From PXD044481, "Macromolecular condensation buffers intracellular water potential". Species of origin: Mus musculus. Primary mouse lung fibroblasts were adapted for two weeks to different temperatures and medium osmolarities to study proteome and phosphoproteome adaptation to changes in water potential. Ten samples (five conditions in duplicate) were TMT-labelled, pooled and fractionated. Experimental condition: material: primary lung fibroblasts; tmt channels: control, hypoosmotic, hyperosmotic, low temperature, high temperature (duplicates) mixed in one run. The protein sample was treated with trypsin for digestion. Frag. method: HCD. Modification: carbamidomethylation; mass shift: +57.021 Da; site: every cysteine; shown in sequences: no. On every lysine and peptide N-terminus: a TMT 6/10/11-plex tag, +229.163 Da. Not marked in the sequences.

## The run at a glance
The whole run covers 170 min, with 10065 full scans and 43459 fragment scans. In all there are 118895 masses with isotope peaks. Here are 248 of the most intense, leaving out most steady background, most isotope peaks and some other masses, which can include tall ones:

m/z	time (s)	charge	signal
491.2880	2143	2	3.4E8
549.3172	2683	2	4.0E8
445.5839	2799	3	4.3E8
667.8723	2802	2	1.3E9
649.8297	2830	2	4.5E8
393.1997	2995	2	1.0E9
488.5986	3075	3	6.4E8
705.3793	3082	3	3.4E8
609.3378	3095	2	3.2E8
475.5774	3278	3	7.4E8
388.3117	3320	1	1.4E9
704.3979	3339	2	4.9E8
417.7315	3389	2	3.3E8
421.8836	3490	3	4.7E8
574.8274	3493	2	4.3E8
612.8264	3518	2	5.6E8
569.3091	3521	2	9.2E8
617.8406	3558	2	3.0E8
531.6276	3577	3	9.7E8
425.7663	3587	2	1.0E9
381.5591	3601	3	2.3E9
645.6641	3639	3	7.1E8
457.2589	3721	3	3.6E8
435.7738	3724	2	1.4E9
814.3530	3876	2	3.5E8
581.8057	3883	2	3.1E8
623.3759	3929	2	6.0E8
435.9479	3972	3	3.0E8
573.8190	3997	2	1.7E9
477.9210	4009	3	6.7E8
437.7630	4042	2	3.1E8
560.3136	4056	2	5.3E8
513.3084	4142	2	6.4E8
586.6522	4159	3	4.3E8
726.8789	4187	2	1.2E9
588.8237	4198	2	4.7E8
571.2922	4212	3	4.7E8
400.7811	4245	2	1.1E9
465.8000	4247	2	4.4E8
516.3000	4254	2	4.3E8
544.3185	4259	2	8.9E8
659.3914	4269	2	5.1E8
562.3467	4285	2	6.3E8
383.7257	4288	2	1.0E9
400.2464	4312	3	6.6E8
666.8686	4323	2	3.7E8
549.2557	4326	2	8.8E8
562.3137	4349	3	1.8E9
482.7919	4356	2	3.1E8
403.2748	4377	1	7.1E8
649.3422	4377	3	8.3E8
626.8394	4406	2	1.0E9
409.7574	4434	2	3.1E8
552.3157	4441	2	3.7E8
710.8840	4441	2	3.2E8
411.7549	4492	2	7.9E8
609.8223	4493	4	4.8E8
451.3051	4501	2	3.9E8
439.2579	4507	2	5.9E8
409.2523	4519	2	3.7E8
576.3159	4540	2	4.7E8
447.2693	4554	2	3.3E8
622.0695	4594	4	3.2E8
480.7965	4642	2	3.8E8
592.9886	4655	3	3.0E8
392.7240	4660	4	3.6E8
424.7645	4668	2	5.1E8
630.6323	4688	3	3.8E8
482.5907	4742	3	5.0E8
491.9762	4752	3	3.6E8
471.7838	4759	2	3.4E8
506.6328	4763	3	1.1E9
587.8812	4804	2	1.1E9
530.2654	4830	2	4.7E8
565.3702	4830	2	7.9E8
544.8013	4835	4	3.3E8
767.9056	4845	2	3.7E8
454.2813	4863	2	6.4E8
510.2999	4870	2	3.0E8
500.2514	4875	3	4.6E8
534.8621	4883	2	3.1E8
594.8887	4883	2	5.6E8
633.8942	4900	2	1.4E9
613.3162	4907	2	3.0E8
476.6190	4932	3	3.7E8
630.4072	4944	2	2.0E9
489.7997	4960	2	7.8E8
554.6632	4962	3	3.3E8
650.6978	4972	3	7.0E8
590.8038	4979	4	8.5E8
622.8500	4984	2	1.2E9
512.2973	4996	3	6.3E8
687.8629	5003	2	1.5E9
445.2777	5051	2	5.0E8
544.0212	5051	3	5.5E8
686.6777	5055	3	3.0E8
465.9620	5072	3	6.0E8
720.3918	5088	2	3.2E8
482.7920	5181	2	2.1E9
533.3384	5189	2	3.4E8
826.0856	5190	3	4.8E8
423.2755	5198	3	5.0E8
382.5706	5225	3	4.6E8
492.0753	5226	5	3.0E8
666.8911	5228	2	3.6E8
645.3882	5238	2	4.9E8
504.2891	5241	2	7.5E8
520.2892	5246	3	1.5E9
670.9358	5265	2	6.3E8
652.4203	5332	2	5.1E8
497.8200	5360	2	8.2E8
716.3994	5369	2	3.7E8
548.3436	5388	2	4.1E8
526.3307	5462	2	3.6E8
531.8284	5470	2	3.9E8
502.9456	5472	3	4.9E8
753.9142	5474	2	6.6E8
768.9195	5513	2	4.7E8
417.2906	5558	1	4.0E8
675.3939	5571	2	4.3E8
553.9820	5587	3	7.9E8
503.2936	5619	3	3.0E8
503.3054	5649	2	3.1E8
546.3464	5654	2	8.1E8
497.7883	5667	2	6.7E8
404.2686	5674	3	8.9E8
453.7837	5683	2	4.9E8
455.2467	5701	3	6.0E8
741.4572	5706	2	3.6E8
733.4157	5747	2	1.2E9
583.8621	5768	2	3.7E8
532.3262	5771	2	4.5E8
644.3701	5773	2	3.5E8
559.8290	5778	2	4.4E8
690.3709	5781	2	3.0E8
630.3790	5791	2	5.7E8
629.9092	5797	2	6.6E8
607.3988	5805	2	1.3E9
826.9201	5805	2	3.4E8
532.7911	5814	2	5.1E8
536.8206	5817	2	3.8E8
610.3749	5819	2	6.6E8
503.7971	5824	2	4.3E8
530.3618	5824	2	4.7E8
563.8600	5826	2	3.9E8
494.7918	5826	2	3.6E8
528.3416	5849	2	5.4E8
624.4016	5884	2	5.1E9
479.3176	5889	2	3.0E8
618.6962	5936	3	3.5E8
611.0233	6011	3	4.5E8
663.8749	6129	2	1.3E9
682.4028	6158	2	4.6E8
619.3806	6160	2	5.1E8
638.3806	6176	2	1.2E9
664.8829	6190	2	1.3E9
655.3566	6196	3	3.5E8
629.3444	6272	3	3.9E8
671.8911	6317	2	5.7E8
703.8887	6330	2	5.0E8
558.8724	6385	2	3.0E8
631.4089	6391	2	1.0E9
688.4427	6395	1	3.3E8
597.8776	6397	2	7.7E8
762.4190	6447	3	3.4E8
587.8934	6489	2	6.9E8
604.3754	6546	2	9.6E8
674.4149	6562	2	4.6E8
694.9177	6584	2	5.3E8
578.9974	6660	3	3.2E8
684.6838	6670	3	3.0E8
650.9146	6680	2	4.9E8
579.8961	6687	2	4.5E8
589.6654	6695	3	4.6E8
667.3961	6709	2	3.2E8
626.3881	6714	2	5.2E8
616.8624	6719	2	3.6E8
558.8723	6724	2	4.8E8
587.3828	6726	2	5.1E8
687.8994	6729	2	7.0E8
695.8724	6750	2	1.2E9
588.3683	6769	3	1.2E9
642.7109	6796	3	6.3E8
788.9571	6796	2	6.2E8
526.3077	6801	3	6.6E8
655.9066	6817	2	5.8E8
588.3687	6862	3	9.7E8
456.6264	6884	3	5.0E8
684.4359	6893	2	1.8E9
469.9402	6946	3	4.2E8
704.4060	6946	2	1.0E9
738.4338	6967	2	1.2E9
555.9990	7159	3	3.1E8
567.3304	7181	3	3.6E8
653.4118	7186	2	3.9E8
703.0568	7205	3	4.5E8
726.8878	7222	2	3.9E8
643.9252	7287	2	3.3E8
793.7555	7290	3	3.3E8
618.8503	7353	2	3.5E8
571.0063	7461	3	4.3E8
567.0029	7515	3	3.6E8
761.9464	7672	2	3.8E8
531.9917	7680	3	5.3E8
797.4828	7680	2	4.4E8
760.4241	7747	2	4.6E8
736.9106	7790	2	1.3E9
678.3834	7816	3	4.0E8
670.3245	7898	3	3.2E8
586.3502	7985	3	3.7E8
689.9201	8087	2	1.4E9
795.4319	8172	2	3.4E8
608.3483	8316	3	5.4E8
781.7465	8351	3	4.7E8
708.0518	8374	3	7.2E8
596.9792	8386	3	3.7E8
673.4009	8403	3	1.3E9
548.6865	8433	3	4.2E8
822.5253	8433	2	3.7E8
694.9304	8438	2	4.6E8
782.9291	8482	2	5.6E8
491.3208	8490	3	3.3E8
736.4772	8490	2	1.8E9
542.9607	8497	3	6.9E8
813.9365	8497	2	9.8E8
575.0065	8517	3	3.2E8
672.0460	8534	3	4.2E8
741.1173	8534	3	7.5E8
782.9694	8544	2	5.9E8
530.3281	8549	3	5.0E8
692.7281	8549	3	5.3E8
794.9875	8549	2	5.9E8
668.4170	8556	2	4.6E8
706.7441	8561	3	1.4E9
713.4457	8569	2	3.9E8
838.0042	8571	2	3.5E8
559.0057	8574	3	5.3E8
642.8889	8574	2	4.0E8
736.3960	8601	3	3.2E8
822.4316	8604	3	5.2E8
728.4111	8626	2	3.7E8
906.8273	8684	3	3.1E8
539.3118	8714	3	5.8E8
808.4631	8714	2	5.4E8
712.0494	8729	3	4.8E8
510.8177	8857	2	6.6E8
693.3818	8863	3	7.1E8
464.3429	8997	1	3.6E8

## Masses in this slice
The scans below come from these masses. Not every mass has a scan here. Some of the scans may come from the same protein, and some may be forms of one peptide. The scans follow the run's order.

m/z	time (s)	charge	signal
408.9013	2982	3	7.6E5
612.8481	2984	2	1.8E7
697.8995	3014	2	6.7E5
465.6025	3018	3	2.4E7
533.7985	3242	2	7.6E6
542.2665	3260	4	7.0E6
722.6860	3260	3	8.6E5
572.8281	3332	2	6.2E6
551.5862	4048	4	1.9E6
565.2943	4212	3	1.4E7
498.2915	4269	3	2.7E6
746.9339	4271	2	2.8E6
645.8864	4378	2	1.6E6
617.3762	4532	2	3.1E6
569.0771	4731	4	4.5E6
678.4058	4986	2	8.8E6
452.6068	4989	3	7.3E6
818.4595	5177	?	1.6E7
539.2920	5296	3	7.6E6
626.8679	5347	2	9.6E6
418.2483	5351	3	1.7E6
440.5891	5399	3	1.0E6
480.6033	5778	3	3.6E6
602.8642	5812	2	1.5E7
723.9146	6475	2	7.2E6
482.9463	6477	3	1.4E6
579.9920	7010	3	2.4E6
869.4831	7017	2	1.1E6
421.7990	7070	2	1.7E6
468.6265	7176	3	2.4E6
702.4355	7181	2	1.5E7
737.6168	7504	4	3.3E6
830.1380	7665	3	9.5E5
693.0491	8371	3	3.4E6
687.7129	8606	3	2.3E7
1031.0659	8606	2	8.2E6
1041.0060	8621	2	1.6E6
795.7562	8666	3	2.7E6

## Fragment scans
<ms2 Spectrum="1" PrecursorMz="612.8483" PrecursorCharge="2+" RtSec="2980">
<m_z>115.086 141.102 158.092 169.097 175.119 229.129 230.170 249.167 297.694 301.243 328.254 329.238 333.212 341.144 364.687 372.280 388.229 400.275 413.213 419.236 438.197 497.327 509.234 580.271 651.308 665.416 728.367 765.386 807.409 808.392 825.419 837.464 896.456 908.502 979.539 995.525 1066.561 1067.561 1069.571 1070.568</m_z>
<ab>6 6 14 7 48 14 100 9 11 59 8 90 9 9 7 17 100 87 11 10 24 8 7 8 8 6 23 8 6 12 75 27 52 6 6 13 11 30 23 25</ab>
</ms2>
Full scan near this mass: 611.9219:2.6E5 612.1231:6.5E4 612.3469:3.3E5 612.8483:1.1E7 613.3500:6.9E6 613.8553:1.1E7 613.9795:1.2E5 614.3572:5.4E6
Ion assignments:
- y1, 175.119
- y4, 388.229
- y8, 728.367
- y8++, 364.687
- y9, 825.419
- y9++, 413.213
- y10, 896.456
- b1, 329.238
- b2, 400.275
- b3, 497.327
- b5, 665.416
- b7, 837.464
- b8, 908.502
- b9, 979.539
- y1-NH3, 158.092
- y2-NH3, 229.129
- y9-H2O, 807.409
- y9-NH3, 808.392
- a1, 301.243
- a2, 372.280
- AP-CO internal, 141.102
- AP internal, 169.097
- PAGD internal, 341.144
- PPAGD internal, 438.197
- PPAGDA internal, 509.234
- cleaved tag, 230.170
Best hit: VAPPAGDAAAR
Certainty: 99%
Protein: Long-chain fatty acid transport protein 3 (Slc27a3, O88561)

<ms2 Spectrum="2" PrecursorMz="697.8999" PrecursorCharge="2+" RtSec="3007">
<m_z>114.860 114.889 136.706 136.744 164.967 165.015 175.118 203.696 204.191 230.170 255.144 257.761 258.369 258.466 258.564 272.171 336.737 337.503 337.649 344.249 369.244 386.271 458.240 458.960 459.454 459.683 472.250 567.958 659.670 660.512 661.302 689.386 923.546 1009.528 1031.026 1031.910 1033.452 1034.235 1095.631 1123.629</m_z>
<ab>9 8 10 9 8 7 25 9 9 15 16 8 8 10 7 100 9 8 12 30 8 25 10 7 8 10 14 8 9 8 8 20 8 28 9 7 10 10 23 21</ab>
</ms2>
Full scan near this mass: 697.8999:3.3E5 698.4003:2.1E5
Ion assignments:
- y1, 175.118
- y2, 272.171
- y4, 472.250
- y9, 1009.528
- b1, 386.271
- b6, 923.546
- b8, 1123.629
- y2-NH3, 255.144
- a8, 1095.631
- prec-NH3++, 689.386
- cleaved tag, 230.170
Best hit: RPLTPEAEPR
Certainty: 90%
Protein: Steryl-sulfatase (Sts, P50427)

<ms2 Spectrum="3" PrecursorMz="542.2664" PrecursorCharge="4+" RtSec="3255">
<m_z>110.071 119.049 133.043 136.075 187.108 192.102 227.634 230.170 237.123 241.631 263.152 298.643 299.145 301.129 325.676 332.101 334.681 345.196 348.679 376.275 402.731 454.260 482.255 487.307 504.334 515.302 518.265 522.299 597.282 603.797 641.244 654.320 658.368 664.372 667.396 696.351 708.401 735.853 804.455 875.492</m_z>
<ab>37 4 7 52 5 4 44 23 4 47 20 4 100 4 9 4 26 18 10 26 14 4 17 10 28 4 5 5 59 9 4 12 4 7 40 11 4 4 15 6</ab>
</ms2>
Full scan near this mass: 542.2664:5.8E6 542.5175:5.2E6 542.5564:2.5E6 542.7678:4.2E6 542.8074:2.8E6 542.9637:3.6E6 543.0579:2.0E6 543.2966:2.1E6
Ion assignments:
- y1, 376.275
- y2, 504.334
- y3, 667.396
- y4, 804.455
- y4++, 402.731
- y5, 875.492
- y6++, 518.265
- y8++, 603.797
- y9++, 654.320
- y10++, 735.853
- b1, 345.196
- b2, 482.255
- b2++, 241.631
- b3, 597.282
- b3++, 299.145
- b4, 696.351
- b4++, 348.679
- y2-NH3, 487.307
- a2, 454.260
- HY internal, 301.129
- GNC internal, 332.101
- imm. H, 110.071
- imm. C(cam), 133.043
- imm. Y, 136.075
- cleaved tag, 230.170
Best hit: DHDVYTGNCAHYQK
Certainty: 99%
Protein: Angiopoietin-related protein 2 (Angptl2, Q9R045)

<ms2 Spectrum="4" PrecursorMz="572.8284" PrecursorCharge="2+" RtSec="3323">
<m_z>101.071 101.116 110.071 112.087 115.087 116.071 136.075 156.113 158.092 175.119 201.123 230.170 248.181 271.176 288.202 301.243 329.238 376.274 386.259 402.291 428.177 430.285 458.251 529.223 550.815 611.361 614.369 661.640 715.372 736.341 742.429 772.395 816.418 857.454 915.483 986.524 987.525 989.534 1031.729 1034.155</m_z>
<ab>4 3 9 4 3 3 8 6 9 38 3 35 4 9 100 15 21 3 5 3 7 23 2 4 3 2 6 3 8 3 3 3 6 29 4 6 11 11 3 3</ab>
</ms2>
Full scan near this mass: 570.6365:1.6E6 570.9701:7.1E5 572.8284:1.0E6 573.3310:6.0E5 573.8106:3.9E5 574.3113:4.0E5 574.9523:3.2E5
Ion assignments:
- y1, 175.119
- y2, 288.202
- y6, 715.372
- y7, 816.418
- b1, 329.238
- b2, 430.285
- b4, 614.369
- b5, 742.429
- b6, 857.454
- y1-NH3, 158.092
- y2-NH3, 271.176
- a1, 301.243
- a2, 402.291
- PSQD internal, 428.177
- imm. Q, 101.071
- imm. R-NH3, 112.087
- cleaved tag, 230.170
Best hit: VTPSQDLR
Certainty: 99%
Protein: Beta-1,3-glucosyltransferase (B3glct, Q8BHT6)

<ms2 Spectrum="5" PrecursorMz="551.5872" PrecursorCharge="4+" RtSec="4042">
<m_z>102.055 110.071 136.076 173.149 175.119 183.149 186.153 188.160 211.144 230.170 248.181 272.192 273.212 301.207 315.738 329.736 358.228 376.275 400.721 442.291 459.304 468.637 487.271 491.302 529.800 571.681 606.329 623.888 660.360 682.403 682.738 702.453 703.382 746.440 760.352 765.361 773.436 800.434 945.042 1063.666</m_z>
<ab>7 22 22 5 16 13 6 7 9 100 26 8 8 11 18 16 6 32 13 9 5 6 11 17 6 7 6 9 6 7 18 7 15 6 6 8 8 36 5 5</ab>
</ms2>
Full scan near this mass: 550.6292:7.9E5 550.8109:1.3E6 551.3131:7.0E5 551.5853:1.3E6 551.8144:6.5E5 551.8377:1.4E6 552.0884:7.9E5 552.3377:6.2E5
Ion assignments:
- y1, 376.275
- y2, 491.302
- y3, 606.329
- y4, 703.382
- y5, 800.434
- y5++, 400.721
- y9++, 773.436
- b1, 301.207
- b2++, 329.736
- b4++, 442.291
- b6++, 702.453
- b6+++, 468.637
- b9+++, 571.681
- a1, 273.212
- KPQY internal, 746.440
- imm. Y, 136.076
- cleaved tag, 230.170
Best hit: AKPQYKPPDDK
Certainty: 99%
Protein: Microtubule-associated protein 6 (Map6, Q7TSJ2)

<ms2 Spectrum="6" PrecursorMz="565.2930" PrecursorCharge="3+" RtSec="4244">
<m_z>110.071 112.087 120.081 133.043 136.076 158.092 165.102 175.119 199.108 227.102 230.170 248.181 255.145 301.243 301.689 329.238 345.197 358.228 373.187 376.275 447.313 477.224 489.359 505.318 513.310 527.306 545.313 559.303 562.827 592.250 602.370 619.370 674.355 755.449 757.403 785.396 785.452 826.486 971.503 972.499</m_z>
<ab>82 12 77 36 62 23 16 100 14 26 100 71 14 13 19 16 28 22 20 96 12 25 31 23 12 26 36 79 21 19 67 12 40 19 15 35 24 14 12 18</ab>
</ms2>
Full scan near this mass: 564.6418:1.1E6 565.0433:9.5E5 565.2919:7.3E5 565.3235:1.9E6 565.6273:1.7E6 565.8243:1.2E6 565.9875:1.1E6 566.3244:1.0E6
Ion assignments:
- y1, 376.275
- y2, 505.318
- y3, 602.370
- y3++, 301.689
- b1, 358.228
- b3, 559.303
- b5, 785.396
- y4-NH3++, 373.187
- a5, 757.403
- imm. F, 120.081
- imm. C(cam), 133.043
- cleaved tag, 230.170
Best hit: QSNPEFCPEK
Certainty: 99%
Protein: Transmembrane protein 248 (Tmem248, Q3TBN1)

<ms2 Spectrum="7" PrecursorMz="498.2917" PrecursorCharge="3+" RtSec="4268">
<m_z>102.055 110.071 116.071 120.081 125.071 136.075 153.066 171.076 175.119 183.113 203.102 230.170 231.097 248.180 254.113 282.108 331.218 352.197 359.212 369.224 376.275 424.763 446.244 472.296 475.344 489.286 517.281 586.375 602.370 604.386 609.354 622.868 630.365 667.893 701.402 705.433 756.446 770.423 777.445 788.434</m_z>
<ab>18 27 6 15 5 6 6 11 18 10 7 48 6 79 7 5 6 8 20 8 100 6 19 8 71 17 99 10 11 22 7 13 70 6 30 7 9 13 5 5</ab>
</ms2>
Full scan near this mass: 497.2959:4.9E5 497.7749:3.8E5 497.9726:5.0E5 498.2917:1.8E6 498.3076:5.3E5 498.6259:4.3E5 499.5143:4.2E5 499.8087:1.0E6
Ion assignments:
- y1, 376.275
- y2, 475.344
- y3, 604.386
- y4, 705.433
- b1, 359.212
- b2, 446.244
- b3, 517.281
- b4, 630.365
- b5, 701.402
- b6, 788.434
- y3-H2O, 586.375
- b6-H2O, 770.423
- a1, 331.218
- a3, 489.286
- a4, 602.370
- TE-CO internal, 203.102
- TE internal, 231.097
- imm. E, 102.055
- cleaved tag, 230.170
Best hit: ESAIASTEVK
Certainty: 99%
Protein: Histone deacetylase 5 (Hdac5, Q9Z2V6)

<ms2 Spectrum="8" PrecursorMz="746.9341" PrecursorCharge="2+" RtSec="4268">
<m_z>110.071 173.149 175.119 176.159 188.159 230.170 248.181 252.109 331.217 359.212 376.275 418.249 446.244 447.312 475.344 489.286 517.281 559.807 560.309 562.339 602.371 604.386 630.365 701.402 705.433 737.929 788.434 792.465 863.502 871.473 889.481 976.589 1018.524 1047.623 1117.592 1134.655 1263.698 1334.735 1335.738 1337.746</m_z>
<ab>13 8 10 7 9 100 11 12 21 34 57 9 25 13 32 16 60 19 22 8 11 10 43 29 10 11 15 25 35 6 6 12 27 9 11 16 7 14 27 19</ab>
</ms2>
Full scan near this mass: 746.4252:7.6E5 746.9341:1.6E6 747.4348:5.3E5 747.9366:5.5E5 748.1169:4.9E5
The same neutral mass as scan 7, in a different charge state and at about the same time. Recurring here: that scan's b3, b4, b5, b6, y1, y2, y3 and y4.
Ion assignments:
- y1, 376.275
- y2, 475.344
- y3, 604.386
- y4, 705.433
- y5, 792.465
- y6, 863.502
- y7, 976.589
- y8, 1047.623
- y9, 1134.655
- b1, 359.212
- b2, 446.244
- b3, 517.281
- b4, 630.365
- b5, 701.402
- b6, 788.434
- b7, 889.481
- b8, 1018.524
- b9, 1117.592
- b7-H2O, 871.473
- a1, 331.217
- a2, 418.249
- a3, 489.286
- a4, 602.371
- prec-H2O++, 737.929
- cleaved tag, 230.170
Best hit: ESAIASTEVK
Certainty: 99%
Protein: Histone deacetylase 5 (Hdac5, Q9Z2V6)

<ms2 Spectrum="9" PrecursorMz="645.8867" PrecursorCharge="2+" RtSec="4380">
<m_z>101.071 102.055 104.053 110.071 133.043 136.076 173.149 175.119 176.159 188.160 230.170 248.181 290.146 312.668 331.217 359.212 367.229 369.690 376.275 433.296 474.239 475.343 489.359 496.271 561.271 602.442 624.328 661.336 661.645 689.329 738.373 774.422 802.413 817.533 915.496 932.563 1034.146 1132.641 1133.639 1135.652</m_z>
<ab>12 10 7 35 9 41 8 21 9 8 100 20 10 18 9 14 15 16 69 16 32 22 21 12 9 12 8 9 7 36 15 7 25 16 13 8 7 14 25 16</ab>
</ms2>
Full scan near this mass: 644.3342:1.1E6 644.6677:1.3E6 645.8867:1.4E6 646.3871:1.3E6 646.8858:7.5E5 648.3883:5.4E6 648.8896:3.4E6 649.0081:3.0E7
Ion assignments:
- y1, 376.275
- y2, 489.359
- y3, 602.442
- y5, 817.533
- y6, 932.563
- b1, 359.212
- b2, 474.239
- b3, 561.271
- b4, 689.329
- b5, 802.413
- b6, 915.496
- a1, 331.217
- a4, 661.336
- a5, 774.422
- imm. Q, 101.071
- imm. E, 102.055
- cleaved tag, 230.170
Best hit: EDSQILK
Certainty: 99%
Protein: Structural maintenance of chromosomes flexible hinge domain-containing protein 1 (Smchd1, Q6P5D8)

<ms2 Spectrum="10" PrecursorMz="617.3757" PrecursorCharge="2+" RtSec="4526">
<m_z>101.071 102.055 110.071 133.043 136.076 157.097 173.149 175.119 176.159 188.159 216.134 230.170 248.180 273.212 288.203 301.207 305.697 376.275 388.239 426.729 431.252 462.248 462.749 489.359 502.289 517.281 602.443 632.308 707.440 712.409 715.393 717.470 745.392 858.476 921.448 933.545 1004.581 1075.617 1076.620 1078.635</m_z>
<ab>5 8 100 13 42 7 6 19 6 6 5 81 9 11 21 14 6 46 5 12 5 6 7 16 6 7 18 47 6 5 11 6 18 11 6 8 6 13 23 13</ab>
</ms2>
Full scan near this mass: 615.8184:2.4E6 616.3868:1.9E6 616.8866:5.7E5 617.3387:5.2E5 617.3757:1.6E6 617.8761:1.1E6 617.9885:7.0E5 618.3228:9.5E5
Ion assignments:
- y1, 376.275
- y2, 489.359
- y3, 602.443
- y4, 717.470
- y6, 933.545
- b1, 301.207
- b2, 388.239
- b3, 517.281
- b4, 632.308
- b5, 745.392
- b6, 858.476
- a1, 273.212
- imm. E, 102.055
- cleaved tag, 230.170
Best hit: ASEDIIK
Certainty: 50%
Other possibilities: ASEDLLK, 50%
I/L variants: identical fragment masses.
Protein: Nucleoside diphosphate kinase A (Nme1, P15532) (or a close relative)

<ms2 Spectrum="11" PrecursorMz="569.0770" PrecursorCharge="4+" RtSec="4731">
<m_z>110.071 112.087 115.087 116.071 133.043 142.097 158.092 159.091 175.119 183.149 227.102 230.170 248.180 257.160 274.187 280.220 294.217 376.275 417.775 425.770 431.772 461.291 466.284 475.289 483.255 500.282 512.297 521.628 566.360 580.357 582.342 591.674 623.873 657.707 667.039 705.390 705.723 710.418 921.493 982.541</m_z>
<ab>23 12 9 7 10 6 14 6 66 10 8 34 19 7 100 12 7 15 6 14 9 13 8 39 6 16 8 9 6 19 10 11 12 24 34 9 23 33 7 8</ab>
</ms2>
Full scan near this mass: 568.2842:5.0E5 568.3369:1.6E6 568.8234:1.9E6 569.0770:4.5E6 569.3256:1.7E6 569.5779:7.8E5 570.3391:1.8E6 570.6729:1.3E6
Ion assignments:
- y1, 175.119
- y2, 274.187
- y4, 500.282
- y6, 710.418
- b1++, 294.217
- b4++, 431.772
- b5++, 475.289
- b7++, 580.357
- b8++, 623.873
- b10+++, 521.628
- b12+++, 591.674
- b14+++, 667.039
- y1-NH3, 158.092
- y2-NH3, 257.160
- y4-NH3, 483.255
- b5-H2O++, 466.284
- PE internal, 227.102
- imm. R-NH3, 112.087
- imm. C(cam), 133.043
- cleaved tag, 230.170
Best hit: KTSSSPLSCRPLPEVR selected as M+1
Certainty: 99%
Protein: SH3 and PX domain-containing protein 2B (Sh3pxd2b, A2AAY5)

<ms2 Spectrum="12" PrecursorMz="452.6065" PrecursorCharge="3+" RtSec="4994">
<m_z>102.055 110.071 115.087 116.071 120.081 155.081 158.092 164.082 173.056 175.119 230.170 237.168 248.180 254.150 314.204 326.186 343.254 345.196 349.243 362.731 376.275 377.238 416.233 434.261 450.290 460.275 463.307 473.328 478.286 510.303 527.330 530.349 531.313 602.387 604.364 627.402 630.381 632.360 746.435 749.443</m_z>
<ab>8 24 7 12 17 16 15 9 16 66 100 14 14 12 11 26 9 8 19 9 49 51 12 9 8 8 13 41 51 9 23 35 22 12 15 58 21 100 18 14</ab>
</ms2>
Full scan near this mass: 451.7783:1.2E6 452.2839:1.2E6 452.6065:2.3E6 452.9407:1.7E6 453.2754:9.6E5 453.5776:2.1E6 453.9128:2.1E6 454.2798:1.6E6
Ion assignments:
- y1, 376.275
- y2, 473.328
- y2++, 237.168
- y3, 530.349
- y4, 627.402
- y4++, 314.204
- y5++, 362.731
- b1, 377.238
- b2, 478.286
- b4, 632.360
- b2-H2O, 460.275
- a1, 349.243
- a2, 450.290
- a4, 604.364
- PG internal, 155.081
- imm. F, 120.081
- cleaved tag, 230.170
Best hit: FTPGPPGPK
Certainty: 99%
Protein: Structural maintenance of chromosomes flexible hinge domain-containing protein 1 (Smchd1, Q6P5D8)

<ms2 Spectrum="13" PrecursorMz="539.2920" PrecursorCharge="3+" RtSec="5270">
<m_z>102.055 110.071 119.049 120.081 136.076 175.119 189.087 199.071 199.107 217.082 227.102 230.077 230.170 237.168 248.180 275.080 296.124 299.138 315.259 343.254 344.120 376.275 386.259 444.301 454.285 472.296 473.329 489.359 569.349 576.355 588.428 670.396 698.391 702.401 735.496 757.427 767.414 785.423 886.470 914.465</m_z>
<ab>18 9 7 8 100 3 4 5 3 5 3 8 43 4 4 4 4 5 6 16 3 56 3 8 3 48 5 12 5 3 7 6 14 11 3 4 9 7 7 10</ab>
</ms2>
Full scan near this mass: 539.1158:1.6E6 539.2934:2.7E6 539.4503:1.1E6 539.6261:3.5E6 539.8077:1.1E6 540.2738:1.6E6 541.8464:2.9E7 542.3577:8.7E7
Ion assignments:
- y1, 376.275
- y3, 702.401
- b1, 343.254
- b2, 472.296
- b3, 569.349
- b4, 698.391
- b5, 785.423
- b6, 914.465
- b2-H2O, 454.285
- b5-H2O, 767.414
- a1, 315.259
- a2, 444.301
- a4, 670.396
- a5, 757.427
- a6, 886.470
- ES-CO internal, 189.087
- ES-H2O internal, 199.071
- EP-CO internal, 199.107
- ES internal, 217.082
- EP internal, 227.102
- imm. E, 102.055
- imm. Y, 136.076
- cleaved tag, 230.170
Best hit: LEPESEYYK
Certainty: 99%
Protein: Angiopoietin-related protein 2 (Angptl2, Q9R045)

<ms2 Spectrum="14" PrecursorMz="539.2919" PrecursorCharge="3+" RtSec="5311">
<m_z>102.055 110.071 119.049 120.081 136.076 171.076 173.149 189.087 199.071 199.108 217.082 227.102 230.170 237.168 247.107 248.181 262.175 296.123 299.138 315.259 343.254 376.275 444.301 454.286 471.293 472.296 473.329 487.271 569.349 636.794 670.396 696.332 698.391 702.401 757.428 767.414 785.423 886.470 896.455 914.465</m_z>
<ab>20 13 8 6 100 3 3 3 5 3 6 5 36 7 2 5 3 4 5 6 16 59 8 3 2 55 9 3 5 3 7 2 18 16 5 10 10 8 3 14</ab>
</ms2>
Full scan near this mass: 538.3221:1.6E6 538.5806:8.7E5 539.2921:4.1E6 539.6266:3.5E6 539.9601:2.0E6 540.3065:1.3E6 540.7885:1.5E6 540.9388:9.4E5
The same precursor as scan 13. Recurring here: scan 13's b1, b2, b3, b4, b5, b6, y1 and y3.
Ion assignments:
- y1, 376.275
- y3, 702.401
- b1, 343.254
- b2, 472.296
- b3, 569.349
- b4, 698.391
- b5, 785.423
- b6, 914.465
- b2-H2O, 454.286
- b5-H2O, 767.414
- b6-H2O, 896.455
- a1, 315.259
- a2, 444.301
- a4, 670.396
- a5, 757.428
- a6, 886.470
- ES-CO internal, 189.087
- ES-H2O internal, 199.071
- EP-CO internal, 199.108
- ES internal, 217.082
- EP internal, 227.102
- imm. E, 102.055
- imm. Y, 136.076
- cleaved tag, 230.170
Best hit: LEPESEYYK
Certainty: 99%
Protein: Angiopoietin-related protein 2 (Angptl2, Q9R045)

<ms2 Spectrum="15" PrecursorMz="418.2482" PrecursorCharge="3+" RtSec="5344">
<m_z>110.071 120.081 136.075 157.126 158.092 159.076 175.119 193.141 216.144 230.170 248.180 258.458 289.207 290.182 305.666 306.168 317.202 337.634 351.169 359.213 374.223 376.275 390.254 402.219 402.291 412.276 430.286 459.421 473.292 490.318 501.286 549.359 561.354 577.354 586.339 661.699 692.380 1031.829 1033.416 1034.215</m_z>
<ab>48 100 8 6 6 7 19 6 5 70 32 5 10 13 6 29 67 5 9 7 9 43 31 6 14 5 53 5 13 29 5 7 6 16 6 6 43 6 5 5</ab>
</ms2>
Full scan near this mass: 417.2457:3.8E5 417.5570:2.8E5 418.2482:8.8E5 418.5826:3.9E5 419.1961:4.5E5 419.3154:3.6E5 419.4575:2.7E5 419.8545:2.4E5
Ion assignments:
- y1, 376.275
- y2, 490.318
- y3, 561.354
- b1, 317.202
- b2, 430.286
- b3, 577.354
- b4, 692.380
- y2-NH3, 473.292
- b2-H2O, 412.276
- a1, 289.207
- a2, 402.291
- a3, 549.359
- imm. F, 120.081
- cleaved tag, 230.170
Best hit: SLFDANK
Certainty: 99%
Protein: Structural maintenance of chromosomes flexible hinge domain-containing protein 1 (Smchd1, Q6P5D8)

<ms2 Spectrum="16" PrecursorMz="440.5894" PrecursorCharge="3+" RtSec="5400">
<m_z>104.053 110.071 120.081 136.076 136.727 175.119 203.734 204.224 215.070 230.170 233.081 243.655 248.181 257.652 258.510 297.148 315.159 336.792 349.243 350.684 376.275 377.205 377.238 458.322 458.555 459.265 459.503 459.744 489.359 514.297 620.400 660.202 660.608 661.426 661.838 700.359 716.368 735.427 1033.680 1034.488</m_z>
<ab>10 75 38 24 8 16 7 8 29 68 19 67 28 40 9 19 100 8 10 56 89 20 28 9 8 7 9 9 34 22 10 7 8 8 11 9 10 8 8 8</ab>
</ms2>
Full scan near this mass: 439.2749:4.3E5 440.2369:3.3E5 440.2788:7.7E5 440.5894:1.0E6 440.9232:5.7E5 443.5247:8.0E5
Ion assignments:
- y1, 376.275
- y2, 489.359
- y3, 620.400
- y4, 735.427
- b1, 377.238
- b2, 514.297
- b2++, 257.652
- b4, 700.359
- b4++, 350.684
- a1, 349.243
- imm. M, 104.053
- imm. H, 110.071
- imm. F, 120.081
- cleaved tag, 230.170
Best hit: FHADMLK
Certainty: 99%
Protein: Isoform 3 of Zinc finger protein 64 (Zfp64, Q99KE8-3) (or a close relative)

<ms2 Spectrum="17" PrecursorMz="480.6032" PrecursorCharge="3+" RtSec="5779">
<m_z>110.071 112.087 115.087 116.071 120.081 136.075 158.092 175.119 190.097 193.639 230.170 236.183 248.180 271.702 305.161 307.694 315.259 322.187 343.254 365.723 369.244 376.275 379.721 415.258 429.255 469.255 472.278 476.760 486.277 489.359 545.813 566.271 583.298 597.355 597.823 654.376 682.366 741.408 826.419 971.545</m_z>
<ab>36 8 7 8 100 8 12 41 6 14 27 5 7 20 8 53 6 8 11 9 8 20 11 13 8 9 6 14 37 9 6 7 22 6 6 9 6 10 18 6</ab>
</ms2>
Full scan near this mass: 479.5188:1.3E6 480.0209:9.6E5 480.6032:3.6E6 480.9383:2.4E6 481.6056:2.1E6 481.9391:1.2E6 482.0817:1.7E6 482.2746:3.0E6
Ion assignments:
- y1, 175.119
- y2, 322.187
- y3, 469.255
- y4, 583.298
- y5, 682.366
- y7, 826.419
- b1++, 193.639
- b3++, 307.694
- b5++, 379.721
- b6++, 429.255
- b7, 971.545
- b7++, 486.277
- y1-NH3, 158.092
- y2-NH3, 305.161
- y4-NH3, 566.271
- b3-NH3, 597.355
- b4-NH3, 654.376
- b5-NH3, 741.408
- imm. R-NH3, 112.087
- imm. F, 120.081
- cleaved tag, 230.170
Best hit: RLDGSVNFFR
Certainty: 99%
Protein: Angiopoietin-related protein 2 (Angptl2, Q9R045)

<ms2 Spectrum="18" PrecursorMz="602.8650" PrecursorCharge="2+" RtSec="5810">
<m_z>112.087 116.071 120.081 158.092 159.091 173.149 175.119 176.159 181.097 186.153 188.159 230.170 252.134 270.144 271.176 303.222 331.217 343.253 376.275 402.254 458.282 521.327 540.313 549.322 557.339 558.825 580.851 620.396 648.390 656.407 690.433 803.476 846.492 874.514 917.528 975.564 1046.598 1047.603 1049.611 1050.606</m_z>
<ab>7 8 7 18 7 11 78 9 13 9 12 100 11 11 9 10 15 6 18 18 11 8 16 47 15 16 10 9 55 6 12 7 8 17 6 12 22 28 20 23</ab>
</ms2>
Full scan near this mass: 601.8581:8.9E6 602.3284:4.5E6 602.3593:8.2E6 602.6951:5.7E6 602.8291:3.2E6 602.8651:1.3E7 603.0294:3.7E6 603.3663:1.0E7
Ion assignments:
- y1, 175.119
- y5, 557.339
- y6, 656.407
- y7, 803.476
- y8, 874.514
- b1, 331.217
- b2, 402.254
- b3, 549.322
- b4, 648.390
- b6, 846.492
- b7, 917.528
- y1-NH3, 158.092
- y2-NH3, 271.176
- y5-NH3, 540.313
- a1, 303.222
- a3, 521.327
- a4, 620.396
- PTA-H2O internal, 252.134
- PTA internal, 270.144
- imm. R-NH3, 112.087
- imm. F, 120.081
- cleaved tag, 230.170
Best hit: TAFVPTALR
Certainty: 99%
Protein: Long-chain fatty acid transport protein 3 (Slc27a3, O88561)

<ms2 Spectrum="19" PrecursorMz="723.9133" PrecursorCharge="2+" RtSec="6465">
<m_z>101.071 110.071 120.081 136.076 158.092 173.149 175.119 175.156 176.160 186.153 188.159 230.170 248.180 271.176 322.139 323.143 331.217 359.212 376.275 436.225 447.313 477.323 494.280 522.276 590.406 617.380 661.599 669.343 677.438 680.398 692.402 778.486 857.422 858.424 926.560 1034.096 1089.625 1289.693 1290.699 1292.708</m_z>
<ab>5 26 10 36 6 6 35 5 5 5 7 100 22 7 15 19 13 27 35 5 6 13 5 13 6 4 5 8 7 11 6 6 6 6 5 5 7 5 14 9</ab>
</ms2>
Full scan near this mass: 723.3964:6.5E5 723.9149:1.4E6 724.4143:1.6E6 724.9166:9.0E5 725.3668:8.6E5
Ion assignments:
- y1, 376.275
- y2, 477.323
- y3, 590.406
- y4, 677.438
- y5, 778.486
- b1, 359.212
- b2, 522.276
- b3, 669.343
- b5, 857.422
- a1, 331.217
- a2, 494.280
- imm. F, 120.081
- imm. Y, 136.076
- cleaved tag, 230.170
- b5 isotope, 858.424
Best hit: EYFTSLTK
Certainty: 99%
Protein: Regulator of nonsense transcripts 2 (Upf2, A2AT37)

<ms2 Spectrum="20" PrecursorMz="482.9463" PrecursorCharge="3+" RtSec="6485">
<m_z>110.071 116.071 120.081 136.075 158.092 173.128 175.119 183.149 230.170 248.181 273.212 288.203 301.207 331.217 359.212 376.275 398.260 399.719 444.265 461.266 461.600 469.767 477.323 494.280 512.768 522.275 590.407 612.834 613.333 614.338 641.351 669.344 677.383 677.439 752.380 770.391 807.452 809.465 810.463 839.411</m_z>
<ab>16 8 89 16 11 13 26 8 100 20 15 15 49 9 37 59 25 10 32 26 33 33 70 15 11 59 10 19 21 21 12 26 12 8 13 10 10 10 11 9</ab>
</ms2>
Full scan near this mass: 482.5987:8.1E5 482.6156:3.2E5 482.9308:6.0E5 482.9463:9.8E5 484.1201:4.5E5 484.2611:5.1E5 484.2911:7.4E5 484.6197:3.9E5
The same neutral mass as scan 19, in a different charge state and at about the same time. The peaks in common include scan 19's b1, b2, b3, y1, y2, y3 and y4.
Ion assignments:
- y1, 376.275
- y2, 477.323
- y3, 590.407
- y4, 677.439
- b1, 359.212
- b2, 522.275
- b3, 669.344
- b4, 770.391
- b4-H2O, 752.380
- b5-H2O, 839.411
- a1, 331.217
- a2, 494.280
- a3, 641.351
- imm. F, 120.081
- imm. Y, 136.075
- cleaved tag, 230.170
Best hit: EYFTSLTK
Certainty: 99%
Protein: Regulator of nonsense transcripts 2 (Upf2, A2AT37)

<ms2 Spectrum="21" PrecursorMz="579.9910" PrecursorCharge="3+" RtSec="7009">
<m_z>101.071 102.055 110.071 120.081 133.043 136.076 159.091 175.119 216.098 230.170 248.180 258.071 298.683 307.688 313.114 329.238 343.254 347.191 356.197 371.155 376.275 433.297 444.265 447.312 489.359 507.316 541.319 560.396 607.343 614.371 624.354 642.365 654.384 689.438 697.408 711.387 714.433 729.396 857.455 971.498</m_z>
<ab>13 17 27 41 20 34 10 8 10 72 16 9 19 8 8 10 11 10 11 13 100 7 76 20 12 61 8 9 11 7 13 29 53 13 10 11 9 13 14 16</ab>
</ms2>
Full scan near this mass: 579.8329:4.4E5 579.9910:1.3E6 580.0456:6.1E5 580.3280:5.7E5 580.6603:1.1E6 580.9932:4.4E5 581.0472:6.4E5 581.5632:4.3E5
Ion assignments:
- y1, 376.275
- y2, 507.316
- y3, 654.384
- b1, 329.238
- b2, 444.265
- b3, 541.319
- b4, 642.365
- b5, 729.396
- b6, 857.455
- b7, 971.498
- b4-H2O, 624.354
- b5-H2O, 711.387
- a4, 614.371
- SQ internal, 216.098
- imm. Q, 101.071
- imm. F, 120.081
- cleaved tag, 230.170
Best hit: VDPTSQNLFMK
Certainty: 99%
Protein: SH3 and PX domain-containing protein 2B (Sh3pxd2b, A2AAY5)

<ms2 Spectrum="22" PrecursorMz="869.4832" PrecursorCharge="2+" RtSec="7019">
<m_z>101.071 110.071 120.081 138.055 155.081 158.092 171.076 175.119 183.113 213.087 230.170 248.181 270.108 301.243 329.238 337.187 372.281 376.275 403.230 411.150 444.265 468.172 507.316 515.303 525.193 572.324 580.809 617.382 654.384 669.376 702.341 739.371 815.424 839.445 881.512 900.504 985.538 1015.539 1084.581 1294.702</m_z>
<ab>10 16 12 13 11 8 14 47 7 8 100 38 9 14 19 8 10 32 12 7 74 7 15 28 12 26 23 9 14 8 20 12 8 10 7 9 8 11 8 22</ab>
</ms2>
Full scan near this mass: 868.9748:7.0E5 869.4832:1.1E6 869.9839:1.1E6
Same neutral mass as scan 21, at another charge and at about the same time. Shared peaks include that scan's b1, b2, y1, y2 and y3.
Ion assignments:
- y1, 376.275
- y2, 507.316
- y3, 654.384
- y5, 881.512
- y9, 1294.702
- b1, 329.238
- b2, 444.265
- b8, 1084.581
- b6-H2O, 839.445
- a1, 301.243
- imm. Q, 101.071
- imm. F, 120.081
- cleaved tag, 230.170
Best hit: VDPTSQNLFMK
Certainty: 99%
Protein: SH3 and PX domain-containing protein 2B (Sh3pxd2b, A2AAY5)
Likely also present: SRTEQLTDSTEISLLPSDIDR [z=3] - y1 175.119, y3 403.230, y6 702.341, y7 815.424, y9 1015.539

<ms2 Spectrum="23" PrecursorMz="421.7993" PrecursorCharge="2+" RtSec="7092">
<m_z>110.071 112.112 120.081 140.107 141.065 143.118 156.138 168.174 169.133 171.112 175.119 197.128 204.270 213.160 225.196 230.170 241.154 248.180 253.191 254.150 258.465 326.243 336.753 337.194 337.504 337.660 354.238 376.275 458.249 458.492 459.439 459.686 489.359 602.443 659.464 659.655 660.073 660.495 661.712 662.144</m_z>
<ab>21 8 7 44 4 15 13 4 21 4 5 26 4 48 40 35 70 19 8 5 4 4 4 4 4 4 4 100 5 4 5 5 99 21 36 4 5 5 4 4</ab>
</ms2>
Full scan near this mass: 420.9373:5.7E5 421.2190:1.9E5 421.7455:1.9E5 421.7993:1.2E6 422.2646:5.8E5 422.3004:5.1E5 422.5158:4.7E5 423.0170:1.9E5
Ion assignments: none made
Best hit: no peptide assigned

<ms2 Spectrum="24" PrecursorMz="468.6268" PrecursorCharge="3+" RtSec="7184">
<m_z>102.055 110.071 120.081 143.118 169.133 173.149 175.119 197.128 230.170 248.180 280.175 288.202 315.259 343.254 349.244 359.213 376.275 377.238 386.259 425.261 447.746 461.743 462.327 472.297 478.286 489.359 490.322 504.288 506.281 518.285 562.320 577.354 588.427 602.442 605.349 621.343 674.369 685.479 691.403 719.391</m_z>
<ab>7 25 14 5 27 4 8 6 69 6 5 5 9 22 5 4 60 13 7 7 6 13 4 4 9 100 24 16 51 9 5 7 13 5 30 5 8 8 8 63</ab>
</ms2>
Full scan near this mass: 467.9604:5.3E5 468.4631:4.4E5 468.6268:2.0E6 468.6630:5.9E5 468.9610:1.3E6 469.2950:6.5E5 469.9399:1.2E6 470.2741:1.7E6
Ion assignments:
- y1, 376.275
- y2, 489.359
- y3, 588.427
- y4, 685.479
- b1, 377.238
- b2, 506.281
- b3, 605.349
- b4, 719.391
- a1, 349.244
- a2, 478.286
- a3, 577.354
- PV-CO internal, 169.133
- PV internal, 197.128
- imm. E, 102.055
- imm. F, 120.081
- cleaved tag, 230.170
Best hit: FEVNPVLK
Certainty: 99%
Protein: CTP synthase 1 (Ctps1, P70698)

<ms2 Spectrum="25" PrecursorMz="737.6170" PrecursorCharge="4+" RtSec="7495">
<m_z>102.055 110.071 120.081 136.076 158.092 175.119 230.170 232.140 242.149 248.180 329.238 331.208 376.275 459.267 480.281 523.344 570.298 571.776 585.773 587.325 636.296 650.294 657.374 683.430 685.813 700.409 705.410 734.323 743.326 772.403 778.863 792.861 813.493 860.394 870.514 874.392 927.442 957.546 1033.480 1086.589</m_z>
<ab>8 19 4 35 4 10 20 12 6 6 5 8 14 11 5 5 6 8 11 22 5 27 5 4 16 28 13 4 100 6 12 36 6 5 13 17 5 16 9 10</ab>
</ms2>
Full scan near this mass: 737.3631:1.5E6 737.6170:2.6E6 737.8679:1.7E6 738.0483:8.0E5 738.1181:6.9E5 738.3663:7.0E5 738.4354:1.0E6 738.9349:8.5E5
Ion assignments:
- y1, 175.119
- y2, 232.140
- y3, 331.208
- y4, 459.267
- y5, 587.325
- y6, 700.409
- y7, 813.493
- y8, 870.514
- y9, 957.546
- y10, 1086.589
- b1, 329.238
- b4, 657.374
- b5, 772.403
- b7, 1033.480
- b8++, 585.773
- b9++, 650.294
- b10++, 685.813
- b11++, 743.326
- b12++, 792.861
- b13++, 874.392
- y1-NH3, 158.092
- y5-NH3, 570.298
- b11-H2O++, 734.323
- IQ internal, 242.149
- imm. E, 102.055
- imm. H, 110.071
- imm. Y, 136.076
- cleaved tag, 230.170
Best hit: VVNDDCTHEADVYIESGIIQQVGR selected as M+1
Certainty: 99%
Protein: Dihydropyrimidinase-related protein 5 (Dpysl5, Q9EQF6)

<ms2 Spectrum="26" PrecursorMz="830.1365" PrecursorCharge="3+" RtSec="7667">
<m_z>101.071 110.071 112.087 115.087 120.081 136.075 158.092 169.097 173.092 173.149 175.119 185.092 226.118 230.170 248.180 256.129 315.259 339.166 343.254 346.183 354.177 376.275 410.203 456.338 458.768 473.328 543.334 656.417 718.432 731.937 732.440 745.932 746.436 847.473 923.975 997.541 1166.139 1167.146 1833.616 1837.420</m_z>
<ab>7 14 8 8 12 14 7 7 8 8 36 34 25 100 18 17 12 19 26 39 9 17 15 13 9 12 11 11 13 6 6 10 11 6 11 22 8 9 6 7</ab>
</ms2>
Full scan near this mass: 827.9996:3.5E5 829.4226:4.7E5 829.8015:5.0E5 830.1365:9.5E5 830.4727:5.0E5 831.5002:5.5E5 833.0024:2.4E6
Ion assignments:
- y1, 175.119
- y3, 346.183
- y10, 997.541
- b1, 343.254
- b2, 456.338
- b4, 718.432
- b5, 847.473
- b9++, 745.932
- y1-NH3, 158.092
- a1, 315.259
- imm. Q, 101.071
- imm. R-NH3, 112.087
- imm. F, 120.081
- cleaved tag, 230.170
- b9++ isotope, 746.436
Best hit: LLFDETQGKPAVAVVDNGR selected as M+1
Certainty: 90%
Protein: Structural maintenance of chromosomes flexible hinge domain-containing protein 1 (Smchd1, Q6P5D8)

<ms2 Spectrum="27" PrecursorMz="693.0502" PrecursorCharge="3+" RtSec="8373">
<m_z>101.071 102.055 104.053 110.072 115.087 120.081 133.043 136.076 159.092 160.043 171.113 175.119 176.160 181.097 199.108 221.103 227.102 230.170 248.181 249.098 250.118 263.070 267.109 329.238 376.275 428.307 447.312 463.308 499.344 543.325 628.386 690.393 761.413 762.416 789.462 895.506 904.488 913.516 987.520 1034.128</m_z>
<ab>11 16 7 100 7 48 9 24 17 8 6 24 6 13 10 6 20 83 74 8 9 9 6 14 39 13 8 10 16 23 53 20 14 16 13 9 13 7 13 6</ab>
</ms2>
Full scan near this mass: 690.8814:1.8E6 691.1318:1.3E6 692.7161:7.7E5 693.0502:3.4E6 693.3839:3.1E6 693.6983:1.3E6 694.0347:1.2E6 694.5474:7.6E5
Ion assignments:
- y1, 175.119
- y5, 543.325
- y6, 690.393
- y7, 789.462
- y8, 904.488
- b1, 329.238
- b2, 428.307
- b3, 499.344
- b4, 628.386
- b7, 913.516
- y9-CH4SO, 987.520
- b7-H2O, 895.506
- imm. E, 102.055
- imm. M, 104.053
- imm. F, 120.081
- cleaved tag, 230.170
Best hit: VVAEPTSLM(+15.99)DVFPTVAR
Certainty: 90%
Protein: Steryl-sulfatase (Sts, P50427)

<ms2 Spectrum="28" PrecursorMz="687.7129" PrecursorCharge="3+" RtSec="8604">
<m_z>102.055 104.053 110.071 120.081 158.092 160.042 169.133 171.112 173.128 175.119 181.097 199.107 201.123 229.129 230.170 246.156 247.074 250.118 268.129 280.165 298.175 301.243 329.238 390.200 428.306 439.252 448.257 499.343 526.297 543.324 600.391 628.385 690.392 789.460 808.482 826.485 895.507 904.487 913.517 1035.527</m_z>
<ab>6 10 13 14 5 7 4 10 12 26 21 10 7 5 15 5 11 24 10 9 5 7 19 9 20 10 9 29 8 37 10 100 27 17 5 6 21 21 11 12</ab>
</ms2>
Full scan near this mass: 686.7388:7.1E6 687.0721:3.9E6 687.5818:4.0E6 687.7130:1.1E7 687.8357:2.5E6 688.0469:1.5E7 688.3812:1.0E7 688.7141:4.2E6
Against scan 27, this peptide measures about 16.01 Da lighter. Recurring here: scan 27's b3, b4, b7, y1, y5, y6, y7 and y8.
Ion assignments:
- y1, 175.119
- y2, 246.156
- y5, 543.324
- y6, 690.392
- y7, 789.460
- y8, 904.487
- y9, 1035.527
- b1, 329.238
- b2, 428.306
- b3, 499.343
- b4, 628.385
- b6, 826.485
- b7, 913.517
- y1-NH3, 158.092
- y2-NH3, 229.129
- y5-NH3, 526.297
- b6-H2O, 808.482
- b7-H2O, 895.507
- a1, 301.243
- a4, 600.391
- VA internal, 171.112
- SL-CO internal, 173.128
- PT-H2O internal, 181.097
- PT internal, 199.107
- SL internal, 201.123
- MD internal, 247.074
- PTV-H2O internal, 280.165
- PTV internal, 298.175
- imm. E, 102.055
- imm. M, 104.053
- imm. F, 120.081
- cleaved tag, 230.170
Best hit: VVAEPTSLMDVFPTVAR
Certainty: 99%
Protein: Steryl-sulfatase (Sts, P50427)

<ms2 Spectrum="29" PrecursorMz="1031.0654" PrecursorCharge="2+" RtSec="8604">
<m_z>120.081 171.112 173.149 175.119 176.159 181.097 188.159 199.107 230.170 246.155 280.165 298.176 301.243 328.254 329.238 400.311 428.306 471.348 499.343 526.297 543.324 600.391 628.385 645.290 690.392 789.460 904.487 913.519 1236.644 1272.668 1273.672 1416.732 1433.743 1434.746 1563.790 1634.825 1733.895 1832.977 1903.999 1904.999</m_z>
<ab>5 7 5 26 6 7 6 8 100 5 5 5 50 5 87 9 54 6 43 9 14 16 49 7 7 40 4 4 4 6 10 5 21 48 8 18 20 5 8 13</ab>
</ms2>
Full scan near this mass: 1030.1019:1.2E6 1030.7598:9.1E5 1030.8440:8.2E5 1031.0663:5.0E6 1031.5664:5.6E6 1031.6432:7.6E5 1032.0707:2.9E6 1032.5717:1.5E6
Same neutral mass as scan 28, at another charge and at about the same time. Recurring here: that scan's b4, b7, y1, y2, y5, y6, y7 and y8.
Ion assignments:
- y1, 175.119
- y2, 246.155
- y5, 543.324
- y6, 690.392
- y7, 789.460
- y8, 904.487
- y13, 1433.743
- b1, 329.238
- b2, 428.306
- b3, 499.343
- b4, 628.385
- b7, 913.519
- b10, 1272.668
- y5-NH3, 526.297
- a1, 301.243
- a2, 400.311
- a3, 471.348
- a4, 600.391
- VA internal, 171.112
- PT-H2O internal, 181.097
- PT internal, 199.107
- PTV-H2O internal, 280.165
- PTV internal, 298.176
- PTSLMD internal, 645.290
- imm. F, 120.081
- cleaved tag, 230.170
- b10 isotope, 1273.672
Best hit: VVAEPTSLMDVFPTVAR
Certainty: 99%
Protein: Steryl-sulfatase (Sts, P50427)

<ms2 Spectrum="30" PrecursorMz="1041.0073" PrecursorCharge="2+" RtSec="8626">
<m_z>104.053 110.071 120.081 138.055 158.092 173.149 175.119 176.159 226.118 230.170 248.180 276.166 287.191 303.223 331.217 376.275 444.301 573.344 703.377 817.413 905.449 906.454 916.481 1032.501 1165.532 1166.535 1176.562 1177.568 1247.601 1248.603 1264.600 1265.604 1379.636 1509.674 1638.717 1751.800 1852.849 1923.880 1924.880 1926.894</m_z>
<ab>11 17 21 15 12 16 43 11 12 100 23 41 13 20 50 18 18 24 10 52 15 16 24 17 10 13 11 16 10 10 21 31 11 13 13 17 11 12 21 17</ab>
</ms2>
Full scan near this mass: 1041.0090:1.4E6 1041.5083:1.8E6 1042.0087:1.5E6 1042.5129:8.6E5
Ion assignments:
- y1, 175.119
- y2, 276.166
- y6, 703.377
- y8, 905.449
- y10, 1165.532
- y11, 1264.600
- y12, 1379.636
- b1, 331.217
- b2, 444.301
- b3, 573.344
- b5, 817.413
- b6, 916.481
- b8, 1176.562
- b9, 1247.601
- y1-NH3, 158.092
- a1, 303.223
- prec-NH3++, 1032.501
- imm. M, 104.053
- cleaved tag, 230.170
- y8 isotope, 906.454
- y10 isotope, 1166.535
- b8 isotope, 1177.568
- b9 isotope, 1248.603
- y11 isotope, 1265.604
Best hit: TLEEDVMEAMGIQETR
Certainty: 99%
Protein: Large ribosomal subunit protein uL24m (Mrpl24, Q9CQ06)

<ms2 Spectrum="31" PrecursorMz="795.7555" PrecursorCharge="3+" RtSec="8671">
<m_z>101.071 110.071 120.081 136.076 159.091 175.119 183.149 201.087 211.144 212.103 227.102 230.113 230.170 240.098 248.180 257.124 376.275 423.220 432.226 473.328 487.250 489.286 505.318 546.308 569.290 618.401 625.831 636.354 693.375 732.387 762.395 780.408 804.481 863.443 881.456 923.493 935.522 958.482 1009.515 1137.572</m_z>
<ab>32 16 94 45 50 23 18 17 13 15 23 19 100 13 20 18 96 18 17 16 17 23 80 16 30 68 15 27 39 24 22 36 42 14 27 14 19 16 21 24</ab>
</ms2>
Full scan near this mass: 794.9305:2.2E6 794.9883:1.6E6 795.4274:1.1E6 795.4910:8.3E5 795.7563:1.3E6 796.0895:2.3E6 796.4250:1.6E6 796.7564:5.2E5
Ion assignments:
- y1, 376.275
- y2, 505.318
- y3, 618.401
- y4, 804.481
- y5, 935.522
- b3, 489.286
- b4, 636.354
- b5, 693.375
- b6, 780.408
- b7, 881.456
- b8, 1009.515
- b9, 1137.572
- b6-H2O, 762.395
- b7-H2O, 863.443
- AE internal, 201.087
- TQ-H2O internal, 212.103
- TQ internal, 230.113
- QQ internal, 257.124
- imm. Q, 101.071
- imm. F, 120.081
- imm. W, 159.091
- cleaved tag, 230.170
Best hit: ASTFGSTQQLAEMWLEK
Certainty: 99%
Protein: Chondroitin sulfate synthase 1 (Chsy1, Q6ZQ11)

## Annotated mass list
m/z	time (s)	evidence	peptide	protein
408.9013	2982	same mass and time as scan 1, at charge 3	VAPPAGDAAAR	Slc27a3
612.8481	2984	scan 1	VAPPAGDAAAR	Slc27a3
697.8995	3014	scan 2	RPLTPEAEPR	Sts
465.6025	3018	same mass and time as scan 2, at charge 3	RPLTPEAEPR	Sts
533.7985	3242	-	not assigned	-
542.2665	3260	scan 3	DHDVYTGNCAHYQK	Angptl2
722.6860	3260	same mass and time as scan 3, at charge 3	DHDVYTGNCAHYQK	Angptl2
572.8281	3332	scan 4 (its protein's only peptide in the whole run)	VTPSQDLR	B3glct (rests on one peptide)
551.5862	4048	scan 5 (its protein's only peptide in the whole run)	AKPQYKPPDDK	Map6 (rests on one peptide)
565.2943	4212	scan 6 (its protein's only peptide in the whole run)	QSNPEFCPEK	Tmem248 (rests on one peptide)
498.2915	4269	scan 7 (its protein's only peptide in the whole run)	ESAIASTEVK	Hdac5 (rests on one peptide)
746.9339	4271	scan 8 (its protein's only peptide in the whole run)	ESAIASTEVK	Hdac5 (rests on one peptide)
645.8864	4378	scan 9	EDSQILK	Smchd1
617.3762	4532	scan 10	ASEDIIK (I or L uncertain)	Nme1 (or a close relative)
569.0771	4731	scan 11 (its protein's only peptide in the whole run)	KTSSSPLSCRPLPEVR selected as M+1	Sh3pxd2b (rests on one peptide)
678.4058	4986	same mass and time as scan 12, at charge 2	FTPGPPGPK	Smchd1
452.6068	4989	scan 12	FTPGPPGPK	Smchd1
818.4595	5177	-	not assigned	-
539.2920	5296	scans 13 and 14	LEPESEYYK	Angptl2
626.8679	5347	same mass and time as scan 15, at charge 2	SLFDANK	Smchd1
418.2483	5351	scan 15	SLFDANK	Smchd1
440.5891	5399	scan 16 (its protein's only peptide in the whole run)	FHADMLK	Zfp64 (or a close relative) (rests on one peptide)
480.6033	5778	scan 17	RLDGSVNFFR	Angptl2
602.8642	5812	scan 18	TAFVPTALR	Slc27a3
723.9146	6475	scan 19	EYFTSLTK	Upf2
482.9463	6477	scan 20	EYFTSLTK	Upf2
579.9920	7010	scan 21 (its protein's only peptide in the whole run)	VDPTSQNLFMK	Sh3pxd2b (rests on one peptide)
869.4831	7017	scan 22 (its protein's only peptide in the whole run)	VDPTSQNLFMK	Sh3pxd2b (rests on one peptide)
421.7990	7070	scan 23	not assigned	-
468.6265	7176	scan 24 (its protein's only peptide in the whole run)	FEVNPVLK	Ctps1 (rests on one peptide)
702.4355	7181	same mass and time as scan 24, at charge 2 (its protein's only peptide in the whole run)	FEVNPVLK	Ctps1 (rests on one peptide)
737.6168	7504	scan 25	VVNDDCTHEADVYIESGIIQQVGR selected as M+1	Dpysl5
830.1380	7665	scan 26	LLFDETQGKPAVAVVDNGR selected as M+1	Smchd1
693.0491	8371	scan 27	VVAEPTSLM(+15.99)DVFPTVAR	Sts
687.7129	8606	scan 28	VVAEPTSLMDVFPTVAR	Sts
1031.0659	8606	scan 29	VVAEPTSLMDVFPTVAR	Sts
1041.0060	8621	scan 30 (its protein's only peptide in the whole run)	TLEEDVMEAMGIQETR	Mrpl24 (rests on one peptide)
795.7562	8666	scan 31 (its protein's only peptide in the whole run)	ASTFGSTQQLAEMWLEK	Chsy1 (rests on one peptide)

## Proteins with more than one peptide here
- Scans 1 and 18: 2 peptides of Long-chain fatty acid transport protein 3 (Slc27a3, O88561). These scans cover residues 131-141 and 178-186 of its 667 residues.
- Scans 2, 27, 28 and 29: 2 peptides of Steryl-sulfatase (Sts, P50427). These scans cover residues 401-417 and 520-529 of its 624 residues.
- Scans 3, 13, 14 and 17: 3 peptides of Angiopoietin-related protein 2 (Angptl2, Q9R045). These scans cover residues 322-331, 386-394 and 422-435 of its 493 residues.
- Scans 9, 12, 15 and 26: 4 peptides of Structural maintenance of chromosomes flexible hinge domain-containing protein 1 (Smchd1, Q6P5D8). These scans cover residues 169-187, 913-919, 1225-1233 and 1643-1649 of its 2007 residues.
- Scans 11, 21 and 22: 2 peptides of SH3 and PX domain-containing protein 2B (Sh3pxd2b, A2AAY5). These scans cover residues 624-634 and 765-780 of its 908 residues.